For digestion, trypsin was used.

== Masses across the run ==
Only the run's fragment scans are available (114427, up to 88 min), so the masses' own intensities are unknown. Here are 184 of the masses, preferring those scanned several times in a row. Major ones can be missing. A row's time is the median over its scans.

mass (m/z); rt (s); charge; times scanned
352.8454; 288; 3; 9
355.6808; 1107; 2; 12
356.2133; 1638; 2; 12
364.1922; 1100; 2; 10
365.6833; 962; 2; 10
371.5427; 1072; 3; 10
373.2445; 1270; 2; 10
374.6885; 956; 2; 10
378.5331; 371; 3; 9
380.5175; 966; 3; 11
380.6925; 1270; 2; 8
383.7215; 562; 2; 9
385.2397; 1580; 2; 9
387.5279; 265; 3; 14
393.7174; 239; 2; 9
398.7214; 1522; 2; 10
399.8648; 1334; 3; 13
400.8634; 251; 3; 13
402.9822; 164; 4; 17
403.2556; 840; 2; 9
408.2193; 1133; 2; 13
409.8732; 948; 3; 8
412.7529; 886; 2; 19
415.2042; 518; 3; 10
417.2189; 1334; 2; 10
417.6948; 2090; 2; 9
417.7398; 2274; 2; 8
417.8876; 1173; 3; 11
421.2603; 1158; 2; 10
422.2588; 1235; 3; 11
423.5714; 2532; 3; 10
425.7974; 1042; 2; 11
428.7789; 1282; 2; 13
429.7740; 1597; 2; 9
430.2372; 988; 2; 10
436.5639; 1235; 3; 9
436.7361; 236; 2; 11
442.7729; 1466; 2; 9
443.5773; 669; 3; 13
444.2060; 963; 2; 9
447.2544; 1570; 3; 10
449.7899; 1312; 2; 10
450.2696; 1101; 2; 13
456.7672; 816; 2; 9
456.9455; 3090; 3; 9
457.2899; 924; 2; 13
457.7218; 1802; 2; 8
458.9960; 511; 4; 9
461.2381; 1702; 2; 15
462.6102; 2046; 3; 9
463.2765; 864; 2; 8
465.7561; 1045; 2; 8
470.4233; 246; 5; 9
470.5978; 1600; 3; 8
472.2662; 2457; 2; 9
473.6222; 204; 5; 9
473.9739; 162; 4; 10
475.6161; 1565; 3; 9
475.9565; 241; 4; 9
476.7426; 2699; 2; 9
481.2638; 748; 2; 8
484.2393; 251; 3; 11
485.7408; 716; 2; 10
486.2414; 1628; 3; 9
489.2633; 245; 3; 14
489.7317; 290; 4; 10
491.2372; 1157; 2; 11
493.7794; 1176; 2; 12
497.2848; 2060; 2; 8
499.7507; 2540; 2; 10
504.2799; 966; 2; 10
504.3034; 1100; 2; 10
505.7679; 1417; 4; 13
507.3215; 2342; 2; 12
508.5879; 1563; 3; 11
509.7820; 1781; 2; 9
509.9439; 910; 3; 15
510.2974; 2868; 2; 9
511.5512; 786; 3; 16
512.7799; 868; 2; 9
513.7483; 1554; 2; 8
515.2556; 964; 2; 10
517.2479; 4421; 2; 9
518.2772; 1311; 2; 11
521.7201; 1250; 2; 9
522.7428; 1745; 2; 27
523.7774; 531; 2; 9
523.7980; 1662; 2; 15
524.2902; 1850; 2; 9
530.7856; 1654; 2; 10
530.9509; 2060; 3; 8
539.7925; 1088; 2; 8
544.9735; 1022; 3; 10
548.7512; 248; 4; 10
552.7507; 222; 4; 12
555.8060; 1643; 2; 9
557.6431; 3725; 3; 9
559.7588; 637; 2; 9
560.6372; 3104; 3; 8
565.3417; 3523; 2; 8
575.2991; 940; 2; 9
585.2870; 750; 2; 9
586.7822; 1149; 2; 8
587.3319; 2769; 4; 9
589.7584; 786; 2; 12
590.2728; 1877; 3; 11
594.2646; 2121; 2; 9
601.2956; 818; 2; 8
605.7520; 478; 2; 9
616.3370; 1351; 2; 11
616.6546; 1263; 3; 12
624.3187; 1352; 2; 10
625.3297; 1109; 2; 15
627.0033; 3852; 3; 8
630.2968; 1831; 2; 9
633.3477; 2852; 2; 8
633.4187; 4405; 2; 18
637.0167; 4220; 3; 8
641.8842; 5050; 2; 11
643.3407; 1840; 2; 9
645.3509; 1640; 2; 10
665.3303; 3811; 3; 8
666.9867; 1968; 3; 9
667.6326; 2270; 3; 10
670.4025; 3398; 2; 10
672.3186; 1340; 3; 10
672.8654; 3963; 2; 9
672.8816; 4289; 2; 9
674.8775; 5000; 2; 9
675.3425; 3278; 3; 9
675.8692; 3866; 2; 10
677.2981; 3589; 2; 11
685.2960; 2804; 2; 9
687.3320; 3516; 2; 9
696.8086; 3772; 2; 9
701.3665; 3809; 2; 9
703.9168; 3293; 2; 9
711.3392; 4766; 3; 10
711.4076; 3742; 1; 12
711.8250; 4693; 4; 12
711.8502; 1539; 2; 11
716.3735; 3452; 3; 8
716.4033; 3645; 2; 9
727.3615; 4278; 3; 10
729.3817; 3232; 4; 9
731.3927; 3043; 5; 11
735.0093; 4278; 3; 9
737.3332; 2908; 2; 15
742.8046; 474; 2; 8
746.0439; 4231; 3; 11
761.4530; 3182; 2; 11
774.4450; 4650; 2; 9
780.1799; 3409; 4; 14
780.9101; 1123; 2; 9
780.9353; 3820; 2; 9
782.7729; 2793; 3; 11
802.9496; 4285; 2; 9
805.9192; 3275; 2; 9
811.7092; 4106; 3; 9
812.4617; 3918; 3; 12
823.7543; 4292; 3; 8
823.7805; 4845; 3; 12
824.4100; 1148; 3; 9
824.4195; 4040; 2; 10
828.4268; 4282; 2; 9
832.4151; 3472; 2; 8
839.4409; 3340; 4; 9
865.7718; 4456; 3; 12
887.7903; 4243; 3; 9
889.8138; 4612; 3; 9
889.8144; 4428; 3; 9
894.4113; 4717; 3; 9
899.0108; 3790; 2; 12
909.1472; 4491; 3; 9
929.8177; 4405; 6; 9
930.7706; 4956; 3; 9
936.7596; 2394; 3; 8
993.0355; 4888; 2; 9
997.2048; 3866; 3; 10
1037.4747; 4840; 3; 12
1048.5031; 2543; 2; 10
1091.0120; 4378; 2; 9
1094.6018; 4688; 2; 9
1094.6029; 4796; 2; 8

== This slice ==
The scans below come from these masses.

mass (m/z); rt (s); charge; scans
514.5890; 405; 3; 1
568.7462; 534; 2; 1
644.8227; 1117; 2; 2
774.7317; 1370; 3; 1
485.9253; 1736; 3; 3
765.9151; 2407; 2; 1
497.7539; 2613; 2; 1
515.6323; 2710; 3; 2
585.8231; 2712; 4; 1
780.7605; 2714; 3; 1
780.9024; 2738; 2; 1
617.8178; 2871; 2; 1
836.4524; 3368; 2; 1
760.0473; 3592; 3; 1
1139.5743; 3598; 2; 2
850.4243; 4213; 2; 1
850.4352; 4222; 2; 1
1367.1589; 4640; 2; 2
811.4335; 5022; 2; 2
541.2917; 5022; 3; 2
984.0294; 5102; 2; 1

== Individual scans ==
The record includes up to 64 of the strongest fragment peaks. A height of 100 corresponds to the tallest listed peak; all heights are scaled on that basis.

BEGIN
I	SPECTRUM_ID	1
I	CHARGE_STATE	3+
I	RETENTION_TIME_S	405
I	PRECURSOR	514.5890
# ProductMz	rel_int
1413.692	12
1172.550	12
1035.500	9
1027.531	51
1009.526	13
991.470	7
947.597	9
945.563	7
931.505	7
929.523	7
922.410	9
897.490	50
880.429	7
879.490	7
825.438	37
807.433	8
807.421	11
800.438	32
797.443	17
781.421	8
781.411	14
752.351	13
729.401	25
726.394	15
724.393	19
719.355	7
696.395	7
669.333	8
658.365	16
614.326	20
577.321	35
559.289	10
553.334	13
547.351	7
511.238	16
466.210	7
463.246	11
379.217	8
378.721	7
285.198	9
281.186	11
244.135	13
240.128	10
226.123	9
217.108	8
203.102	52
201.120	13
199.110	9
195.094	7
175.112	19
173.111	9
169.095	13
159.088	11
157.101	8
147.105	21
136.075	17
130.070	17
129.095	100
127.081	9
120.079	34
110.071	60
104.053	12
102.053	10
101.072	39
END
Putative IDs:
#1 GAAGIHIEDQTSTNK (prob. 90%)
Labelled peaks: y8 922.410, y9 1035.500, y10 1172.550, y13 1413.692, a2 101.072, immonium H 110.071

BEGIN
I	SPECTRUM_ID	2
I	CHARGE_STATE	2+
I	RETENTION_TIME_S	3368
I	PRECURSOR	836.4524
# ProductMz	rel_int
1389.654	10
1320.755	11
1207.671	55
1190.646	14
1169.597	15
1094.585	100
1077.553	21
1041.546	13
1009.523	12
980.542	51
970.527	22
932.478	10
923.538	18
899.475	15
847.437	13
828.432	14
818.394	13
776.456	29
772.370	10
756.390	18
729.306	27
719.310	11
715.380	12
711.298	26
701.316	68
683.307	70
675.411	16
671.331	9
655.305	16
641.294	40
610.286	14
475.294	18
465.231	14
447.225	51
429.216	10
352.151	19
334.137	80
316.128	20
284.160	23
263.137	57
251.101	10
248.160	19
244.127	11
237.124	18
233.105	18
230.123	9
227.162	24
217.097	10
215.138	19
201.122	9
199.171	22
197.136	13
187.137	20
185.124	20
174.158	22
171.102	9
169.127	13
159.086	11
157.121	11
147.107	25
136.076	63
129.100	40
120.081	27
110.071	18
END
Putative IDs:
#1 YSTLINGFTSLNITK (prob. 99%)
Labelled peaks: y2 248.160, y4 475.294, y6 675.411, y7 776.456, y8 923.538, y9 980.542, y10 1094.585, y11 1207.671, y12 1320.755, b2 251.101, b3 352.151, b4 465.231, y10-NH3 1077.553, y11-NH3 1190.646, b3-H2O 334.137, b4-H2O 447.225, internal-SL 201.122, internal-TL 215.138, immonium F 120.081, immonium Y 136.076

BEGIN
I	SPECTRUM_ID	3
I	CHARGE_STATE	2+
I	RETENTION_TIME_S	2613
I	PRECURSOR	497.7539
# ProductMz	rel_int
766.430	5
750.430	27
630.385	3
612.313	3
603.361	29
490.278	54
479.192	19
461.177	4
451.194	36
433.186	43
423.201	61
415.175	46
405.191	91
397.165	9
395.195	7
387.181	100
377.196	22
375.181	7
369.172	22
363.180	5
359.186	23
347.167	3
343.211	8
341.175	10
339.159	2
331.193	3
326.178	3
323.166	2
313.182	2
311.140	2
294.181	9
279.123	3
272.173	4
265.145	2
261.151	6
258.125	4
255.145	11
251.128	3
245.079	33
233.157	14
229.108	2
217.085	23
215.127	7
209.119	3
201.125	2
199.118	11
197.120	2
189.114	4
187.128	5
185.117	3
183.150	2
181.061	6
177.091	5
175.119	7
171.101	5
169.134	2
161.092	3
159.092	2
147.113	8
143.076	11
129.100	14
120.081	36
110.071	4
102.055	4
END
Putative IDs:
#1 DEFIFAPR (prob. 99%)
Labelled peaks: y1 175.119, y2 272.173, y3 343.211, y4 490.278, y5 603.361, y6 750.430, b2 245.079, y2-NH3 255.145, a2 217.085, immonium E 102.055, immonium F 120.081

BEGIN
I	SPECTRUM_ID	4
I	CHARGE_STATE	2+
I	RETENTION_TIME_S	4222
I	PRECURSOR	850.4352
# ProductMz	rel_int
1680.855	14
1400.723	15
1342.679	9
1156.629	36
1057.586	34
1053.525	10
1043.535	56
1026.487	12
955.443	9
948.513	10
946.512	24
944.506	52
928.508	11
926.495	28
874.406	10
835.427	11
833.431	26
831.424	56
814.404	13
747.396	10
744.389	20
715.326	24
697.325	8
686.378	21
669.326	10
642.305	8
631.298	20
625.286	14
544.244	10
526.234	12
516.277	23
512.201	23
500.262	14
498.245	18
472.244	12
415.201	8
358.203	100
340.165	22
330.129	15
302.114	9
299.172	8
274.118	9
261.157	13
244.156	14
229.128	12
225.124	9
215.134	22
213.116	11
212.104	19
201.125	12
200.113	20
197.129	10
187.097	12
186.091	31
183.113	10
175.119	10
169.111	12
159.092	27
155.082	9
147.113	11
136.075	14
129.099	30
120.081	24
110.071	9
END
Putative IDs:
#1 ELDWLDELTLNNPK (prob. 85%)
#2 something else (prob. 15%)
Labelled peaks: y1 147.113, y3 358.203, y4 472.244, y6 686.378, y8 928.508, y9 1043.535, y10 1156.629, b4 544.244, b11 1342.679, b2-H2O 225.124, b4-H2O 526.234, immonium W 159.092

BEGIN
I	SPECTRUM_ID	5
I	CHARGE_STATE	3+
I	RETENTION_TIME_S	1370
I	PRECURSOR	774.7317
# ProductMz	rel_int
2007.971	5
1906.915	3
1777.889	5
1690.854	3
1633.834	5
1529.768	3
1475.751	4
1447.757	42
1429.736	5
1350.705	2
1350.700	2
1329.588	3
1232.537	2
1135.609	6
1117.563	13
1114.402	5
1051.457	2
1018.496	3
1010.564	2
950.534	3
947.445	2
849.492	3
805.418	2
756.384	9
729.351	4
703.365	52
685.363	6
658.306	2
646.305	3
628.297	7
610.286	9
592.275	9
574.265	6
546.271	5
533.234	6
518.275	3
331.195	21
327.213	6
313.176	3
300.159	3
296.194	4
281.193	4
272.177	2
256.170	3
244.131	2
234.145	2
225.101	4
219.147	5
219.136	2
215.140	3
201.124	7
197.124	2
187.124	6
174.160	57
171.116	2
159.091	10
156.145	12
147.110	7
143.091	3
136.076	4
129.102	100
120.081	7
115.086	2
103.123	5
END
Putative IDs:
#1 VTITESGWPSQGQTYGKAVPSK at M+1 (prob. 99%)
Labelled peaks: y2 234.145, y3 331.195, y8 849.492, y9 950.534, y11 1135.609, y13 1350.700, y14 1447.757, y15 1633.834, y16 1690.854, y17 1777.889, y18 1906.915, y19 2007.971, b2 201.124, y1-H2O 129.102, y14-H2O 1429.736, b3-H2O 296.194, immonium Y 136.076, immonium W 159.091

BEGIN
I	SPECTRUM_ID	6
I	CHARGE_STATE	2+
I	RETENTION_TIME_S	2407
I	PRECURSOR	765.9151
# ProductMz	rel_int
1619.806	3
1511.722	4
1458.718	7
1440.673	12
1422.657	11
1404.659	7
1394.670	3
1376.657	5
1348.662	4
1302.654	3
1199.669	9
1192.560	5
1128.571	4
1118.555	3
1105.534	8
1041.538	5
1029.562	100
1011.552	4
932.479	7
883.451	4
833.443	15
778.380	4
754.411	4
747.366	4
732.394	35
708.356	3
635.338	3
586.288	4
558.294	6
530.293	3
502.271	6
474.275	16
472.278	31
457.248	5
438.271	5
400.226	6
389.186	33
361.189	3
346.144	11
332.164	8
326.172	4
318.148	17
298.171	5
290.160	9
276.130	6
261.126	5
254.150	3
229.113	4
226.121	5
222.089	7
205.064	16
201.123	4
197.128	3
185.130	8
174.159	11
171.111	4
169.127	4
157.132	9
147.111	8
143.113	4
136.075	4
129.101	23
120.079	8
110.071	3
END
Putative IDs:
#1 AIM[Oxidation]GIPVTPYPVEK (prob. 50%)
#2 AIM[Oxidation]GLPVTPYPVEK (prob. 50%)
Labelled peaks for the first candidate: y1 147.111, y4 472.278, y5 635.338, y6 732.394, y7 833.443, y9 1029.562, y11 1199.669, b2 185.130, b3 332.164, b4 389.186, b5 502.271, y1-H2O 129.101, y9-H2O 1011.552, b5-CH4SO 438.271, b10-H2O 1041.538, a2 157.132, a4 361.189, a5 474.275, internal-GI 171.111, internal-PV 197.128, internal-VT 201.123, internal-M[Oxidation]G 205.064, internal-IM[Oxidation] 261.126, internal-IM[Oxidation]G 318.148, internal-PVE 326.172, internal-PYPV 457.248, internal-PVTPY 558.294, internal-PYPVE 586.288, immonium Y 136.075

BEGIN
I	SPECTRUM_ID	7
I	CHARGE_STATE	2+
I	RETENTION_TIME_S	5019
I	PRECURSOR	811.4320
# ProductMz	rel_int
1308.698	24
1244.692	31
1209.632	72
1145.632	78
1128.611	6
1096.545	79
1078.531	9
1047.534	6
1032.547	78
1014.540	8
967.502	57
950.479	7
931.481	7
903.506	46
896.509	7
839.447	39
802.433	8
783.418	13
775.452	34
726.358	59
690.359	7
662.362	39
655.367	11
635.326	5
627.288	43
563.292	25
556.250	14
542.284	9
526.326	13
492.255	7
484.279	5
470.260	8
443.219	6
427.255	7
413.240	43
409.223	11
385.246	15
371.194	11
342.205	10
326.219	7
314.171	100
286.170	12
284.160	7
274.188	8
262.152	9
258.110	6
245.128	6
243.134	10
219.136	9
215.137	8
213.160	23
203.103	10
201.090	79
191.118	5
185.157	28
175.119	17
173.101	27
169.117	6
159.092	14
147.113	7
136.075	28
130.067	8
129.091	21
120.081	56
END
Putative IDs:
#1 AEIVLEQIVAM[Oxidation]FSR (prob. 99%)
Labelled peaks: y1 175.119, y2 262.152, y3 409.223, y4 556.250, y5 627.288, y6 726.358, y7 839.447, y8 967.502, y9 1096.545, y10 1209.632, y11 1308.698, b2 201.090, b3 314.171, b4 413.240, b5 526.326, b6 655.367, b7 783.418, b8 896.509, y2-NH3 245.128, y4-CH4SO 492.255, y5-CH4SO 563.292, y6-CH4SO 662.362, y7-CH4SO 775.452, y8-CH4SO 903.506, y8-NH3 950.479, y9-CH4SO 1032.547, y9-H2O 1078.531, y10-CH4SO 1145.632, y11-CH4SO 1244.692, a4 385.246, precursor-H2O++ 802.433, internal-IV 213.160, internal-EI-CO 215.137, internal-EI 243.134, internal-EQ 258.110, internal-EIV 342.205, internal-LEQ 371.194, internal-VLEQ 470.260, internal-LEQI 484.279, immonium F 120.081

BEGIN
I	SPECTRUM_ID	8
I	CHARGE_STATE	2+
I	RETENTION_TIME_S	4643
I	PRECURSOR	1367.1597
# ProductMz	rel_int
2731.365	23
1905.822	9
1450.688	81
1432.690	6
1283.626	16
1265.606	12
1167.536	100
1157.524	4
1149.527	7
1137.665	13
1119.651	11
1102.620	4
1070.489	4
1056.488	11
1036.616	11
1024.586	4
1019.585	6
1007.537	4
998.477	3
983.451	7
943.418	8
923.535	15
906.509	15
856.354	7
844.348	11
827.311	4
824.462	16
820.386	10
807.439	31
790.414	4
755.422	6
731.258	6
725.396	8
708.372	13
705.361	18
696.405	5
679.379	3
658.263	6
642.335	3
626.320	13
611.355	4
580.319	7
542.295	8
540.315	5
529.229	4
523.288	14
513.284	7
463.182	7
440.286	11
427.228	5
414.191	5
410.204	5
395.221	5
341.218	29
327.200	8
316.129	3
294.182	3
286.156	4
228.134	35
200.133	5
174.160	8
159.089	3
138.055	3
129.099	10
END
Putative IDs:
#1 INIVWEDDANLPSVPSYDYFTFK (prob. 99%)
Labelled peaks: y2 294.182, y4 542.295, y5 705.361, y6 820.386, y7 983.451, y8 1070.489, y9 1167.536, y12 1450.688, b2 228.134, b3 341.218, b4 440.286, b9 1056.488, b11 1283.626, y9-H2O 1149.527, y12-H2O 1432.690, b11-H2O 1265.606, internal-VW 286.156, internal-WE 316.129, internal-NIV 327.200, internal-PSYD 463.182, internal-NIVW 513.284, immonium W 159.089

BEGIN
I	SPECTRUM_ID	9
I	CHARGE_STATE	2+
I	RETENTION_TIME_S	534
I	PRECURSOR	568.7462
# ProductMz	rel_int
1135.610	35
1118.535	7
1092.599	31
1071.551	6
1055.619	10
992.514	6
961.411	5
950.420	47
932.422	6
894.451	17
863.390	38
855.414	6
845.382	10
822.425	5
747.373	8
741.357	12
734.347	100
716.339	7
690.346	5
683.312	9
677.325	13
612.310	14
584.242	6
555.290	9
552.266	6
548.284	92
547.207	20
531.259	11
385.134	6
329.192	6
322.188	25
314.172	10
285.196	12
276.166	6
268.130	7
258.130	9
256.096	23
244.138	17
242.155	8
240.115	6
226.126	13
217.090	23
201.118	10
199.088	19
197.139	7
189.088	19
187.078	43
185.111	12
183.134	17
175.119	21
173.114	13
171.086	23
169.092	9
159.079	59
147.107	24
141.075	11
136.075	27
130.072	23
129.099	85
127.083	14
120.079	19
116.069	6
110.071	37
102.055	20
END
Putative IDs:
#1 DASEGEPEFR (prob. 99%)
Labelled peaks: y1 175.119, y2 322.188, y4 548.284, y5 677.325, y6 734.347, y7 863.390, y8 950.420, y4-NH3 531.259, y6-H2O 716.339, y7-H2O 845.382, b3-H2O 256.096, b4-H2O 385.134, a2 159.079, immonium E 102.055, immonium F 120.079

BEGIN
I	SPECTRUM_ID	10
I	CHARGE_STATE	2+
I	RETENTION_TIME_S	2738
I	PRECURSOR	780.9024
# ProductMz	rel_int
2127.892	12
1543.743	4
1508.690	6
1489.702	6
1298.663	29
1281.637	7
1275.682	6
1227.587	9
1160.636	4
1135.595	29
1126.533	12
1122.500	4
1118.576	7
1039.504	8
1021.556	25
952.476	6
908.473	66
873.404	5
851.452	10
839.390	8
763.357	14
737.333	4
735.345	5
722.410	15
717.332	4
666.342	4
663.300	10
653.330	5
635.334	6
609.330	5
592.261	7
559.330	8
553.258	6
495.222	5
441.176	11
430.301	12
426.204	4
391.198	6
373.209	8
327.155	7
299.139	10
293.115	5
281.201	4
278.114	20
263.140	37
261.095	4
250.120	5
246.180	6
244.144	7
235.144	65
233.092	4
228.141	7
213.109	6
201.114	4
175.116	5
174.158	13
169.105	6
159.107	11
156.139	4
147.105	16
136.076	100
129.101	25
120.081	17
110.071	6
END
Putative IDs:
#1 VYYNLGEYELAVK (prob. 99%)
Labelled peaks: y2 246.180, y4 430.301, y6 722.410, y7 851.452, y8 908.473, y9 1021.556, y10 1135.595, y11 1298.663, b2 263.140, b3 426.204, b5 653.330, b7 839.390, y1-H2O 129.101, y10-NH3 1118.576, y11-NH3 1281.637, a2 235.144, internal-YN-CO 250.120, internal-YN 278.114, internal-EY 293.115, internal-YNL 391.198, internal-YYN 441.176, immonium Y 136.076

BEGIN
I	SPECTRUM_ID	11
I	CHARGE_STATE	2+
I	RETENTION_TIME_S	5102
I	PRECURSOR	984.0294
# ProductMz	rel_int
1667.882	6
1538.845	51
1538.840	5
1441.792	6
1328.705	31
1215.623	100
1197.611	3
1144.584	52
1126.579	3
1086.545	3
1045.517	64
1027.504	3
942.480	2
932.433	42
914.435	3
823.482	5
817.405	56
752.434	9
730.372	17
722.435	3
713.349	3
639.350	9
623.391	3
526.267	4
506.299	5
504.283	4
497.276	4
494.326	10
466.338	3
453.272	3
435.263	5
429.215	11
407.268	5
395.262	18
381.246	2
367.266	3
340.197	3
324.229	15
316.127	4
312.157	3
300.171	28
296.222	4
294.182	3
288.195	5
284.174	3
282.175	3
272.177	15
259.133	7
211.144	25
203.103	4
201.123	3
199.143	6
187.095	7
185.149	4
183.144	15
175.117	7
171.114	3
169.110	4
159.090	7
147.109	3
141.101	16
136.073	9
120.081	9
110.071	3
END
Putative IDs:
#1 LWEPLIAVLDSPESELR (prob. 99%)
Labelled peaks: y1 175.117, y4 504.283, y6 730.372, y7 817.405, y8 932.433, y9 1045.517, y10 1144.584, y11 1215.623, y12 1328.705, y13 1441.792, y14 1538.845, y15 1667.882, b2 300.171, b3 429.215, b4 526.267, b5 639.350, b6 752.434, y6-NH3 713.349, y9-H2O 1027.504, y10-H2O 1126.579, y11-H2O 1197.611, a2 272.177, internal-AV 171.114, internal-PL 211.144, internal-WE 316.127, internal-PLI 324.229, internal-EPLI 453.272, immonium W 159.090

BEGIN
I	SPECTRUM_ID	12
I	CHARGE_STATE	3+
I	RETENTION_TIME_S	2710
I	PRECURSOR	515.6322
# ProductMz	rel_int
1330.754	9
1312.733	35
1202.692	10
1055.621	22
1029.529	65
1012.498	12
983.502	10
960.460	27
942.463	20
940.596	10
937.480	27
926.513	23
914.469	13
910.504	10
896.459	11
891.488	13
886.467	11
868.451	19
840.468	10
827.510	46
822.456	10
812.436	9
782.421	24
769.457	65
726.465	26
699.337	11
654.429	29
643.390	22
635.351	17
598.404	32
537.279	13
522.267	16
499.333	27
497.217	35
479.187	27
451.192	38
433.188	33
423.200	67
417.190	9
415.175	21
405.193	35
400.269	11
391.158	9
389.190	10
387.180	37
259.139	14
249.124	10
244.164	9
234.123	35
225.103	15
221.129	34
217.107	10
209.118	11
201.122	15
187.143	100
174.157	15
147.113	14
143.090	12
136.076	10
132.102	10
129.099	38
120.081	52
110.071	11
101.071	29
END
Putative IDs:
#1 TLQFDITQVVRPK (prob. 99%)
Labelled peaks: y1 147.113, y2 244.164, y3 400.269, y4 499.333, y5 598.404, y6 726.465, y7 827.510, y8 940.596, y9 1055.621, y10 1202.692, y11 1330.754, y11-H2O 1312.733, b9-NH3 1029.529, a2 187.143, internal-QFD 391.158, immonium Q 101.071, immonium F 120.081

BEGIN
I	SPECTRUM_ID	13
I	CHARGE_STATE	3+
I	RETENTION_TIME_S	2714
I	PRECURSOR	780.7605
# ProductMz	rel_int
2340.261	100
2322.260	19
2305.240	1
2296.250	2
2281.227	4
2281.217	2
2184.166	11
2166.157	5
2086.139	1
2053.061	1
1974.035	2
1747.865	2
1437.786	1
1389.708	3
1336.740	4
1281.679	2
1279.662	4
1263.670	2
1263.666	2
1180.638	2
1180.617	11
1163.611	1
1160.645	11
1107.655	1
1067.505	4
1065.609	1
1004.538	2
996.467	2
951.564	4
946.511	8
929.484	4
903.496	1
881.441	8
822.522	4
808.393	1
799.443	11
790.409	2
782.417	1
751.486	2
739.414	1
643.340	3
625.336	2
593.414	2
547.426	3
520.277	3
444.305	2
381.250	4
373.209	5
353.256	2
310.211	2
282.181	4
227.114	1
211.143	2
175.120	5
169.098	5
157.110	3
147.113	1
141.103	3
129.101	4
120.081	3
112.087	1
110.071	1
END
Putative IDs:
#1 RPLLISAAENDTIFPEELRR (prob. 99%)
Labelled peaks: y1 175.120, y3 444.305, y6 799.443, y7 946.511, y9 1160.645, y11 1389.708, y15 1747.865, y17 1974.035, y19 2184.166, b5 593.414, b7 751.486, b8 822.522, b9 951.564, b10 1065.609, b11 1180.638, b12 1281.679, b19 2166.157, y1-H2O 157.110, y6-NH3 782.417, y7-NH3 929.484, b11-NH3 1163.611, b12-H2O 1263.670, precursor 2340.261, immonium R-NH3 112.087, immonium F 120.081

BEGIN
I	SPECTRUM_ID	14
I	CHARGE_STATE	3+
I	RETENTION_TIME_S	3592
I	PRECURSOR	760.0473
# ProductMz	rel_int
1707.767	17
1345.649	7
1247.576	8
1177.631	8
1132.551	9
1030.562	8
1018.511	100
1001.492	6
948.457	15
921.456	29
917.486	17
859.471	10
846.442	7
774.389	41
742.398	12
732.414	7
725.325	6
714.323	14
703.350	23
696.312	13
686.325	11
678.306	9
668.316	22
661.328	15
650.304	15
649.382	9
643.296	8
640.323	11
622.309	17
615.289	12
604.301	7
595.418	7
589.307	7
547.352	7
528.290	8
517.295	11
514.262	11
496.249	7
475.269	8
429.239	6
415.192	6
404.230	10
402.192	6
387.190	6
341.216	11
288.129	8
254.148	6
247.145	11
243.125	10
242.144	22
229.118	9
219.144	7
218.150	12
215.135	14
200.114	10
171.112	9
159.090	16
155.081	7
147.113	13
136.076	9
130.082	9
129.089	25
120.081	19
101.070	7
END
Putative IDs:
#1 AGASQVFVVTADNPFANNAWAK (prob. 99%)
Labelled peaks: y1 147.113, y2 218.150, y3 404.230, y4 475.269, y5 589.307, y6 703.350, y7 774.389, y8 921.456, y9 1018.511, y10 1132.551, y11 1247.576, b5 415.192, b6 514.262, b7 661.328, b9 859.471, y6-NH3 686.325, y9-NH3 1001.492, y11-H2O++ 615.289, b6-H2O 496.249, b8-H2O 742.398, a2 101.070, internal-VF 247.145, internal-VTAD 387.190, immonium F 120.081, immonium W 159.090

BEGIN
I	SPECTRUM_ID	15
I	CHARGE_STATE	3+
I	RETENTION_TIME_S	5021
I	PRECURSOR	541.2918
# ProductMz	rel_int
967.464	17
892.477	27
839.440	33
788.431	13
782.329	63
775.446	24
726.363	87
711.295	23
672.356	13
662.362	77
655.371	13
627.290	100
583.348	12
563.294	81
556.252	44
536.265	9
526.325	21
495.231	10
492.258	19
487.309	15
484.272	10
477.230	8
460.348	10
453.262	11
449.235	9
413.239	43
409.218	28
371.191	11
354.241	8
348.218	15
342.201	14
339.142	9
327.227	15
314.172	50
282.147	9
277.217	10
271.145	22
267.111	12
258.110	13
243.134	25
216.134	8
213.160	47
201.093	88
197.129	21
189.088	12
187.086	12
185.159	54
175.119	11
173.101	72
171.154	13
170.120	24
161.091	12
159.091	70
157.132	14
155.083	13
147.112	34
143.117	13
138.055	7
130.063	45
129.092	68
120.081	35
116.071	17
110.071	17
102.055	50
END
Same neutral mass as scan 7, in a different charge state and at about the same time. The peaks in common include that scan's b5, b6, y1, y3, y4, y5, y6 and y7.
Putative IDs:
#1 AEIVLEQIVAM[Oxidation]FSR (prob. 99%)
Labelled peaks: y1 175.119, y3 409.218, y4 556.252, y5 627.290, y6 726.363, y7 839.440, b3 314.172, b4 413.239, b5 526.325, b6 655.371, y4-CH4SO 492.258, y5-CH4SO 563.294, y6-CH4SO 662.362, y7-CH4SO 775.446, internal-EIV 342.201, internal-LEQ 371.191, immonium E 102.055, immonium F 120.081

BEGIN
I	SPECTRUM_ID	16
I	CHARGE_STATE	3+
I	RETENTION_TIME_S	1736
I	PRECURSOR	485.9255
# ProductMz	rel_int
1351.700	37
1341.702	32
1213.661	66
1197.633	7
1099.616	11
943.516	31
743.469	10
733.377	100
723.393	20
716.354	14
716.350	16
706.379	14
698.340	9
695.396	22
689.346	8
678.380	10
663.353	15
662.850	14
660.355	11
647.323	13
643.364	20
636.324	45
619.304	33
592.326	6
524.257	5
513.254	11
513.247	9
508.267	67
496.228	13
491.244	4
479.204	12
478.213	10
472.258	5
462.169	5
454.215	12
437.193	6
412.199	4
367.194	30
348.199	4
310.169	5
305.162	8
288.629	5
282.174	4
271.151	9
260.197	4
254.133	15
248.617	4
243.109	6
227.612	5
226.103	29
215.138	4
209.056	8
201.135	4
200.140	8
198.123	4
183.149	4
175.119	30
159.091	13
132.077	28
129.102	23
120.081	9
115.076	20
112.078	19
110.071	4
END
Putative IDs:
#1 NQNRPLPQWFR (prob. 99%)
Labelled peaks: y1 175.119, y3 508.267, y4 636.324, y5 733.377, y5++ 367.194, y7 943.516, y7++ 472.258, y8 1099.616, y9 1213.661, b2 243.109, b4 513.254, b6 723.393, y2-NH3 305.162, y3-NH3 491.244, y4-NH3 619.304, y5-NH3 716.350, y10-NH3++ 662.850, b4-NH3 496.228, b4-NH3++ 248.617, a6 695.396, internal-NR 271.151, internal-PQW 412.199, immonium F 120.081, immonium W 159.091, y10-NH3++ isotope 663.353

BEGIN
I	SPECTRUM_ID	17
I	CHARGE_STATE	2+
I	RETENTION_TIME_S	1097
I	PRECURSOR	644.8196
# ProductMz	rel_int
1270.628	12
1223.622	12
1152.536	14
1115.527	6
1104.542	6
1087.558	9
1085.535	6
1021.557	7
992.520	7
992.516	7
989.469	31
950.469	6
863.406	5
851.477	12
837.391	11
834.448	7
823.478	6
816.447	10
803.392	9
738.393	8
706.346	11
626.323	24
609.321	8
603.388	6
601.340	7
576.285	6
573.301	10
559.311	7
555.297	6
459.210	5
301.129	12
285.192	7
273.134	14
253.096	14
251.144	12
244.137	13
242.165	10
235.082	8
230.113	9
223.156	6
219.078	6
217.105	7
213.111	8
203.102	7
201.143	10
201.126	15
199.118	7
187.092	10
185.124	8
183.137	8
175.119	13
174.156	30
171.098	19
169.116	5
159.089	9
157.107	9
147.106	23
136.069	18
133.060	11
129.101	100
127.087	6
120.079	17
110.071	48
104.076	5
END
Putative IDs:
#1 HDKPFLLSM[Oxidation]AN (prob. 70%)
#2 something else (prob. 30%)
Labelled peaks: y1 133.060, y10++ 576.285, b2 253.096, b6 738.393, b7 851.477, b9 1085.535, b2-H2O 235.082, b7-NH3 834.448, a7 823.478, immonium H 110.071, immonium F 120.079

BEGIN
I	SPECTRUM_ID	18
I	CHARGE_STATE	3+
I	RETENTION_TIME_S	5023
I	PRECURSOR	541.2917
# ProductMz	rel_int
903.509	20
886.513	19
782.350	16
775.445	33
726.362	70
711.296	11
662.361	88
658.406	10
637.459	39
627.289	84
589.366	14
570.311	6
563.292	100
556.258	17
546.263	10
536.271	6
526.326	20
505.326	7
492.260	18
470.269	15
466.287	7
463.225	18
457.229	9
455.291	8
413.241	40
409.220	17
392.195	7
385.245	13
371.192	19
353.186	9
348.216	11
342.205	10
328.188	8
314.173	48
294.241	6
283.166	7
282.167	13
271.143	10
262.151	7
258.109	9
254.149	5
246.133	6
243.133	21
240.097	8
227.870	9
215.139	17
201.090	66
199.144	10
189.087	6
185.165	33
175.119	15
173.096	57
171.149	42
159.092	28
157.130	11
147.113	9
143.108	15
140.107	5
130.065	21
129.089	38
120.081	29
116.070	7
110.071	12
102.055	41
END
Same precursor as scan 15 and at about the same time. Shared peaks include scan 15's b3, b4, b5, y1, y3, y4, y5 and y6.
Putative IDs:
#1 AEIVLEQIVAM[Oxidation]FSR (prob. 99%)
Labelled peaks: y1 175.119, y2 262.151, y3 409.220, y4 556.258, y5 627.289, y6 726.362, b2 201.090, b3 314.173, b4 413.241, b5 526.326, y3-NH3 392.195, y4-CH4SO 492.260, y5-CH4SO 563.292, y6-CH4SO 662.361, y7-CH4SO 775.445, y8-CH4SO 903.509, a4 385.245, internal-EIV 342.205, internal-LEQ-H2O 353.186, internal-LEQ 371.192, internal-EIVL 455.291, immonium E 102.055, immonium F 120.081

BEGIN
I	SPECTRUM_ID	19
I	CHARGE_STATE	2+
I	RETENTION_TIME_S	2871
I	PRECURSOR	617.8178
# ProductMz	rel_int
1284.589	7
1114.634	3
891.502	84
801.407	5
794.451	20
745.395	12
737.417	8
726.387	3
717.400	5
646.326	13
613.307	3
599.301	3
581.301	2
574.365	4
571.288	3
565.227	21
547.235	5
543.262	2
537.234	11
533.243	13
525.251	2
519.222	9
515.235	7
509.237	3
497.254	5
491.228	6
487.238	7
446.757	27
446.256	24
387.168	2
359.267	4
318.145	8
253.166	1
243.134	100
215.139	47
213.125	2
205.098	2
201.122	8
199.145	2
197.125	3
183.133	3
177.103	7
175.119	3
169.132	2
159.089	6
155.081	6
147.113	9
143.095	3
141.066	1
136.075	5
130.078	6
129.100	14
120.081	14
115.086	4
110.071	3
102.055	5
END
Putative IDs: none found

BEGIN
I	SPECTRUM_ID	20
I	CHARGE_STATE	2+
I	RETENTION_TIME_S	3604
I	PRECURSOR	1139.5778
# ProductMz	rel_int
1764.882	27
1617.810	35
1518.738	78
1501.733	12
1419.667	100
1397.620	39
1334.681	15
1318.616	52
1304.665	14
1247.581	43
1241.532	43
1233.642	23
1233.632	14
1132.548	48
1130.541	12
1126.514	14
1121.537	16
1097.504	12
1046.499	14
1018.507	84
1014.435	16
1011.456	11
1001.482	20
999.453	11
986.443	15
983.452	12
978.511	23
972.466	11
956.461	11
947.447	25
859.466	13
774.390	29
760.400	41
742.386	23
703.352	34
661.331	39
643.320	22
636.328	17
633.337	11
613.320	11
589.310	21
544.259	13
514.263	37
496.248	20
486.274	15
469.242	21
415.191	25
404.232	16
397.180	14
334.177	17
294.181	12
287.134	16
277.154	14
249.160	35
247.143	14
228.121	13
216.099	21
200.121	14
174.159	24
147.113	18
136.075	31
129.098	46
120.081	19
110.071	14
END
Same neutral mass as scan 14, in a different charge state and at about the same time. The peaks in common include scan 14's y1, y3, y5, y6, y7, y9, y10 and y11.
Putative IDs:
#1 AGASQVFVVTADNPFANNAWAK (prob. 90%)
Labelled peaks: y1 147.113, y3 404.232, y5 589.310, y6 703.352, y7 774.390, y9 1018.507, y10 1132.548, y11 1247.581, y12 1318.616, y13 1419.667, y14 1518.738, y15 1617.810, y16 1764.882, b4 287.134, b5 415.191, b6 514.263, b7 661.331, b8 760.400, b9 859.466, y9-NH3 1001.482, b5-H2O 397.180, b6-H2O 496.248, b7-H2O 643.320, b8-H2O 742.386, a7 633.337, internal-SQ 216.099, internal-VF 247.143, immonium F 120.081

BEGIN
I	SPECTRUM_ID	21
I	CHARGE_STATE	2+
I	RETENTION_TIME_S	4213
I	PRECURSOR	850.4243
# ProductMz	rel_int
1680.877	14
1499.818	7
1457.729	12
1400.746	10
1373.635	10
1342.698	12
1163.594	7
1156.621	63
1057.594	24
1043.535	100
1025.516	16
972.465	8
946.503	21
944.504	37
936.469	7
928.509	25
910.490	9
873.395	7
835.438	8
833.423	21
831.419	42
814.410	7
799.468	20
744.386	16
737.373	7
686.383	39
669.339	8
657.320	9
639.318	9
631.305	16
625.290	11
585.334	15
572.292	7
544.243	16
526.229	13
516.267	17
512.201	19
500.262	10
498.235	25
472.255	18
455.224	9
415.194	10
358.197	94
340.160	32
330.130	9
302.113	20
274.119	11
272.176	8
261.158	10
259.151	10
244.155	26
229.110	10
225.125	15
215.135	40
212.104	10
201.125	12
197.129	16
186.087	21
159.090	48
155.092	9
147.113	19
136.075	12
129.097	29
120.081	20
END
The same precursor as scan 4 and at about the same time. The peaks in common include that scan's b4, y1, y4, y6, y8, y9 and y10.
Putative IDs:
#1 ELDWLDELTLNNPK (prob. 90%)
Labelled peaks: y1 147.113, y4 472.255, y5 585.334, y6 686.383, y7 799.468, y8 928.509, y9 1043.535, y10 1156.621, y11 1342.698, y12 1457.729, b4 544.243, b5 657.320, y4-NH3 455.224, y8-H2O 910.490, y9-H2O 1025.516, b2-H2O 225.125, b4-H2O 526.229, b5-H2O 639.318, immonium W 159.090

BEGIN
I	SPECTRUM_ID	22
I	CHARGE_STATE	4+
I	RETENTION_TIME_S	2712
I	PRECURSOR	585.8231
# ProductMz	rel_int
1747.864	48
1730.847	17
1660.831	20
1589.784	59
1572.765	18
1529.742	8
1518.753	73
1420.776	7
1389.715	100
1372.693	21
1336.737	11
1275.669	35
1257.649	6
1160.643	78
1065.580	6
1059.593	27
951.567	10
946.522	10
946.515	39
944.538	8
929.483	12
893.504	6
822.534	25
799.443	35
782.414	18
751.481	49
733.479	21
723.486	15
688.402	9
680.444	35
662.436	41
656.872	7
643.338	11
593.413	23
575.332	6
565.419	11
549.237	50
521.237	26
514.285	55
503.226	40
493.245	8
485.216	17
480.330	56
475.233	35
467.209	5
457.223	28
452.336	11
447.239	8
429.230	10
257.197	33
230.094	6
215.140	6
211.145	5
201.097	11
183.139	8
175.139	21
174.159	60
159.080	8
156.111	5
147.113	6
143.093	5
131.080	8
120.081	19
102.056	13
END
The same neutral mass as scan 13, in a different charge state and at about the same time. The peaks in common include that scan's b5, b7, b9, y6, y7, y9, y11 and y15.
Putative IDs:
#1 RPLLISAAENDTIFPEELRR (prob. 99%)
Labelled peaks: y6 799.443, y7 946.515, y8 1059.593, y9 1160.643, y10 1275.669, y11 1389.715, y12 1518.753, y13 1589.784, y14 1660.831, y15 1747.864, b4 480.330, b5 593.413, b6 680.444, b7 751.481, b9 951.567, y6-NH3 782.414, y7-NH3 929.483, y10-H2O 1257.649, y11-NH3 1372.693, y13-NH3 1572.765, y15-NH3 1730.847, b6-H2O 662.436, b7-H2O 733.479, a4 452.336, a5 565.419, a7 723.486, internal-PL 211.145, internal-TI 215.140, immonium E 102.056, immonium F 120.081

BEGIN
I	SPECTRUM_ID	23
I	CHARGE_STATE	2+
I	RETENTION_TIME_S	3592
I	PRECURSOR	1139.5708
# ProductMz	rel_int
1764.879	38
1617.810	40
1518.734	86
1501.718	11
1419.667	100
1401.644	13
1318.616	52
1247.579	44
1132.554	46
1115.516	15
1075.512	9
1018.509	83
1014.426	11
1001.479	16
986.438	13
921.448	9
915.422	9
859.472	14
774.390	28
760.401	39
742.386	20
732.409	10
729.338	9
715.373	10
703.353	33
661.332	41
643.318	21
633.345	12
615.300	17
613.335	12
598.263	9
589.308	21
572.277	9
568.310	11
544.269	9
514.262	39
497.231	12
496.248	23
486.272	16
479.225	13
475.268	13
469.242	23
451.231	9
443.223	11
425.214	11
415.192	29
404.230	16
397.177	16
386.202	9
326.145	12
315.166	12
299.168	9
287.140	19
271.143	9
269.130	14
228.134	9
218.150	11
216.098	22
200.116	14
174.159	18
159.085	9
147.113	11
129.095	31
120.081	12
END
The same neutral mass as scan 14, in a different charge state and at about the same time. Recurring here: scan 14's y4, y5, y6, y7, y8, y9, y10 and y11.
Putative IDs:
#1 AGASQVFVVTADNPFANNAWAK (prob. 99%)
Labelled peaks: y1 147.113, y2 218.150, y3 404.230, y4 475.268, y5 589.308, y6 703.353, y7 774.390, y8 921.448, y9 1018.509, y10 1132.554, y11 1247.579, y12 1318.616, y13 1419.667, y14 1518.734, y15 1617.810, y16 1764.879, b4 287.140, b5 415.192, b6 514.262, b7 661.332, b8 760.401, b9 859.472, y5-NH3 572.277, y9-NH3 1001.479, y10-NH3 1115.516, y13-H2O 1401.644, y14-NH3 1501.718, b6-H2O 496.248, b6-NH3 497.231, b7-H2O 643.318, b8-H2O 742.386, a8 732.409, internal-SQ 216.098, internal-QV 228.134, internal-SQV 315.166, internal-ASQV 386.202, immonium F 120.081

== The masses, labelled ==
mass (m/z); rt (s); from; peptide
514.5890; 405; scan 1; GAAGIHIEDQTSTNK
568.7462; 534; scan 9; DASEGEPEFR
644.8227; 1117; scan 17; HDKPFLLSM[Oxidation]AN (uncertain)
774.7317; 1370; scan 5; VTITESGWPSQGQTYGKAVPSK at M+1
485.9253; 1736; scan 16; NQNRPLPQWFR
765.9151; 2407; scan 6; AIM[Oxidation]GIPVTPYPVEK (I or L uncertain)
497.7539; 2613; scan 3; DEFIFAPR
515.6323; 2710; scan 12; TLQFDITQVVRPK
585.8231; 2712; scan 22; RPLLISAAENDTIFPEELRR
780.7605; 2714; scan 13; RPLLISAAENDTIFPEELRR
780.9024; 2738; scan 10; VYYNLGEYELAVK
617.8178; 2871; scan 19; no label
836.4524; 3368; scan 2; YSTLINGFTSLNITK
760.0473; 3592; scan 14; AGASQVFVVTADNPFANNAWAK
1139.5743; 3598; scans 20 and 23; AGASQVFVVTADNPFANNAWAK
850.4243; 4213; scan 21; ELDWLDELTLNNPK
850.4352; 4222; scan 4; ELDWLDELTLNNPK
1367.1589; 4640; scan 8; INIVWEDDANLPSVPSYDYFTFK
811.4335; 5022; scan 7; AEIVLEQIVAM[Oxidation]FSR
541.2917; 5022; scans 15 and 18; AEIVLEQIVAM[Oxidation]FSR
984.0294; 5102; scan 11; LWEPLIAVLDSPESELR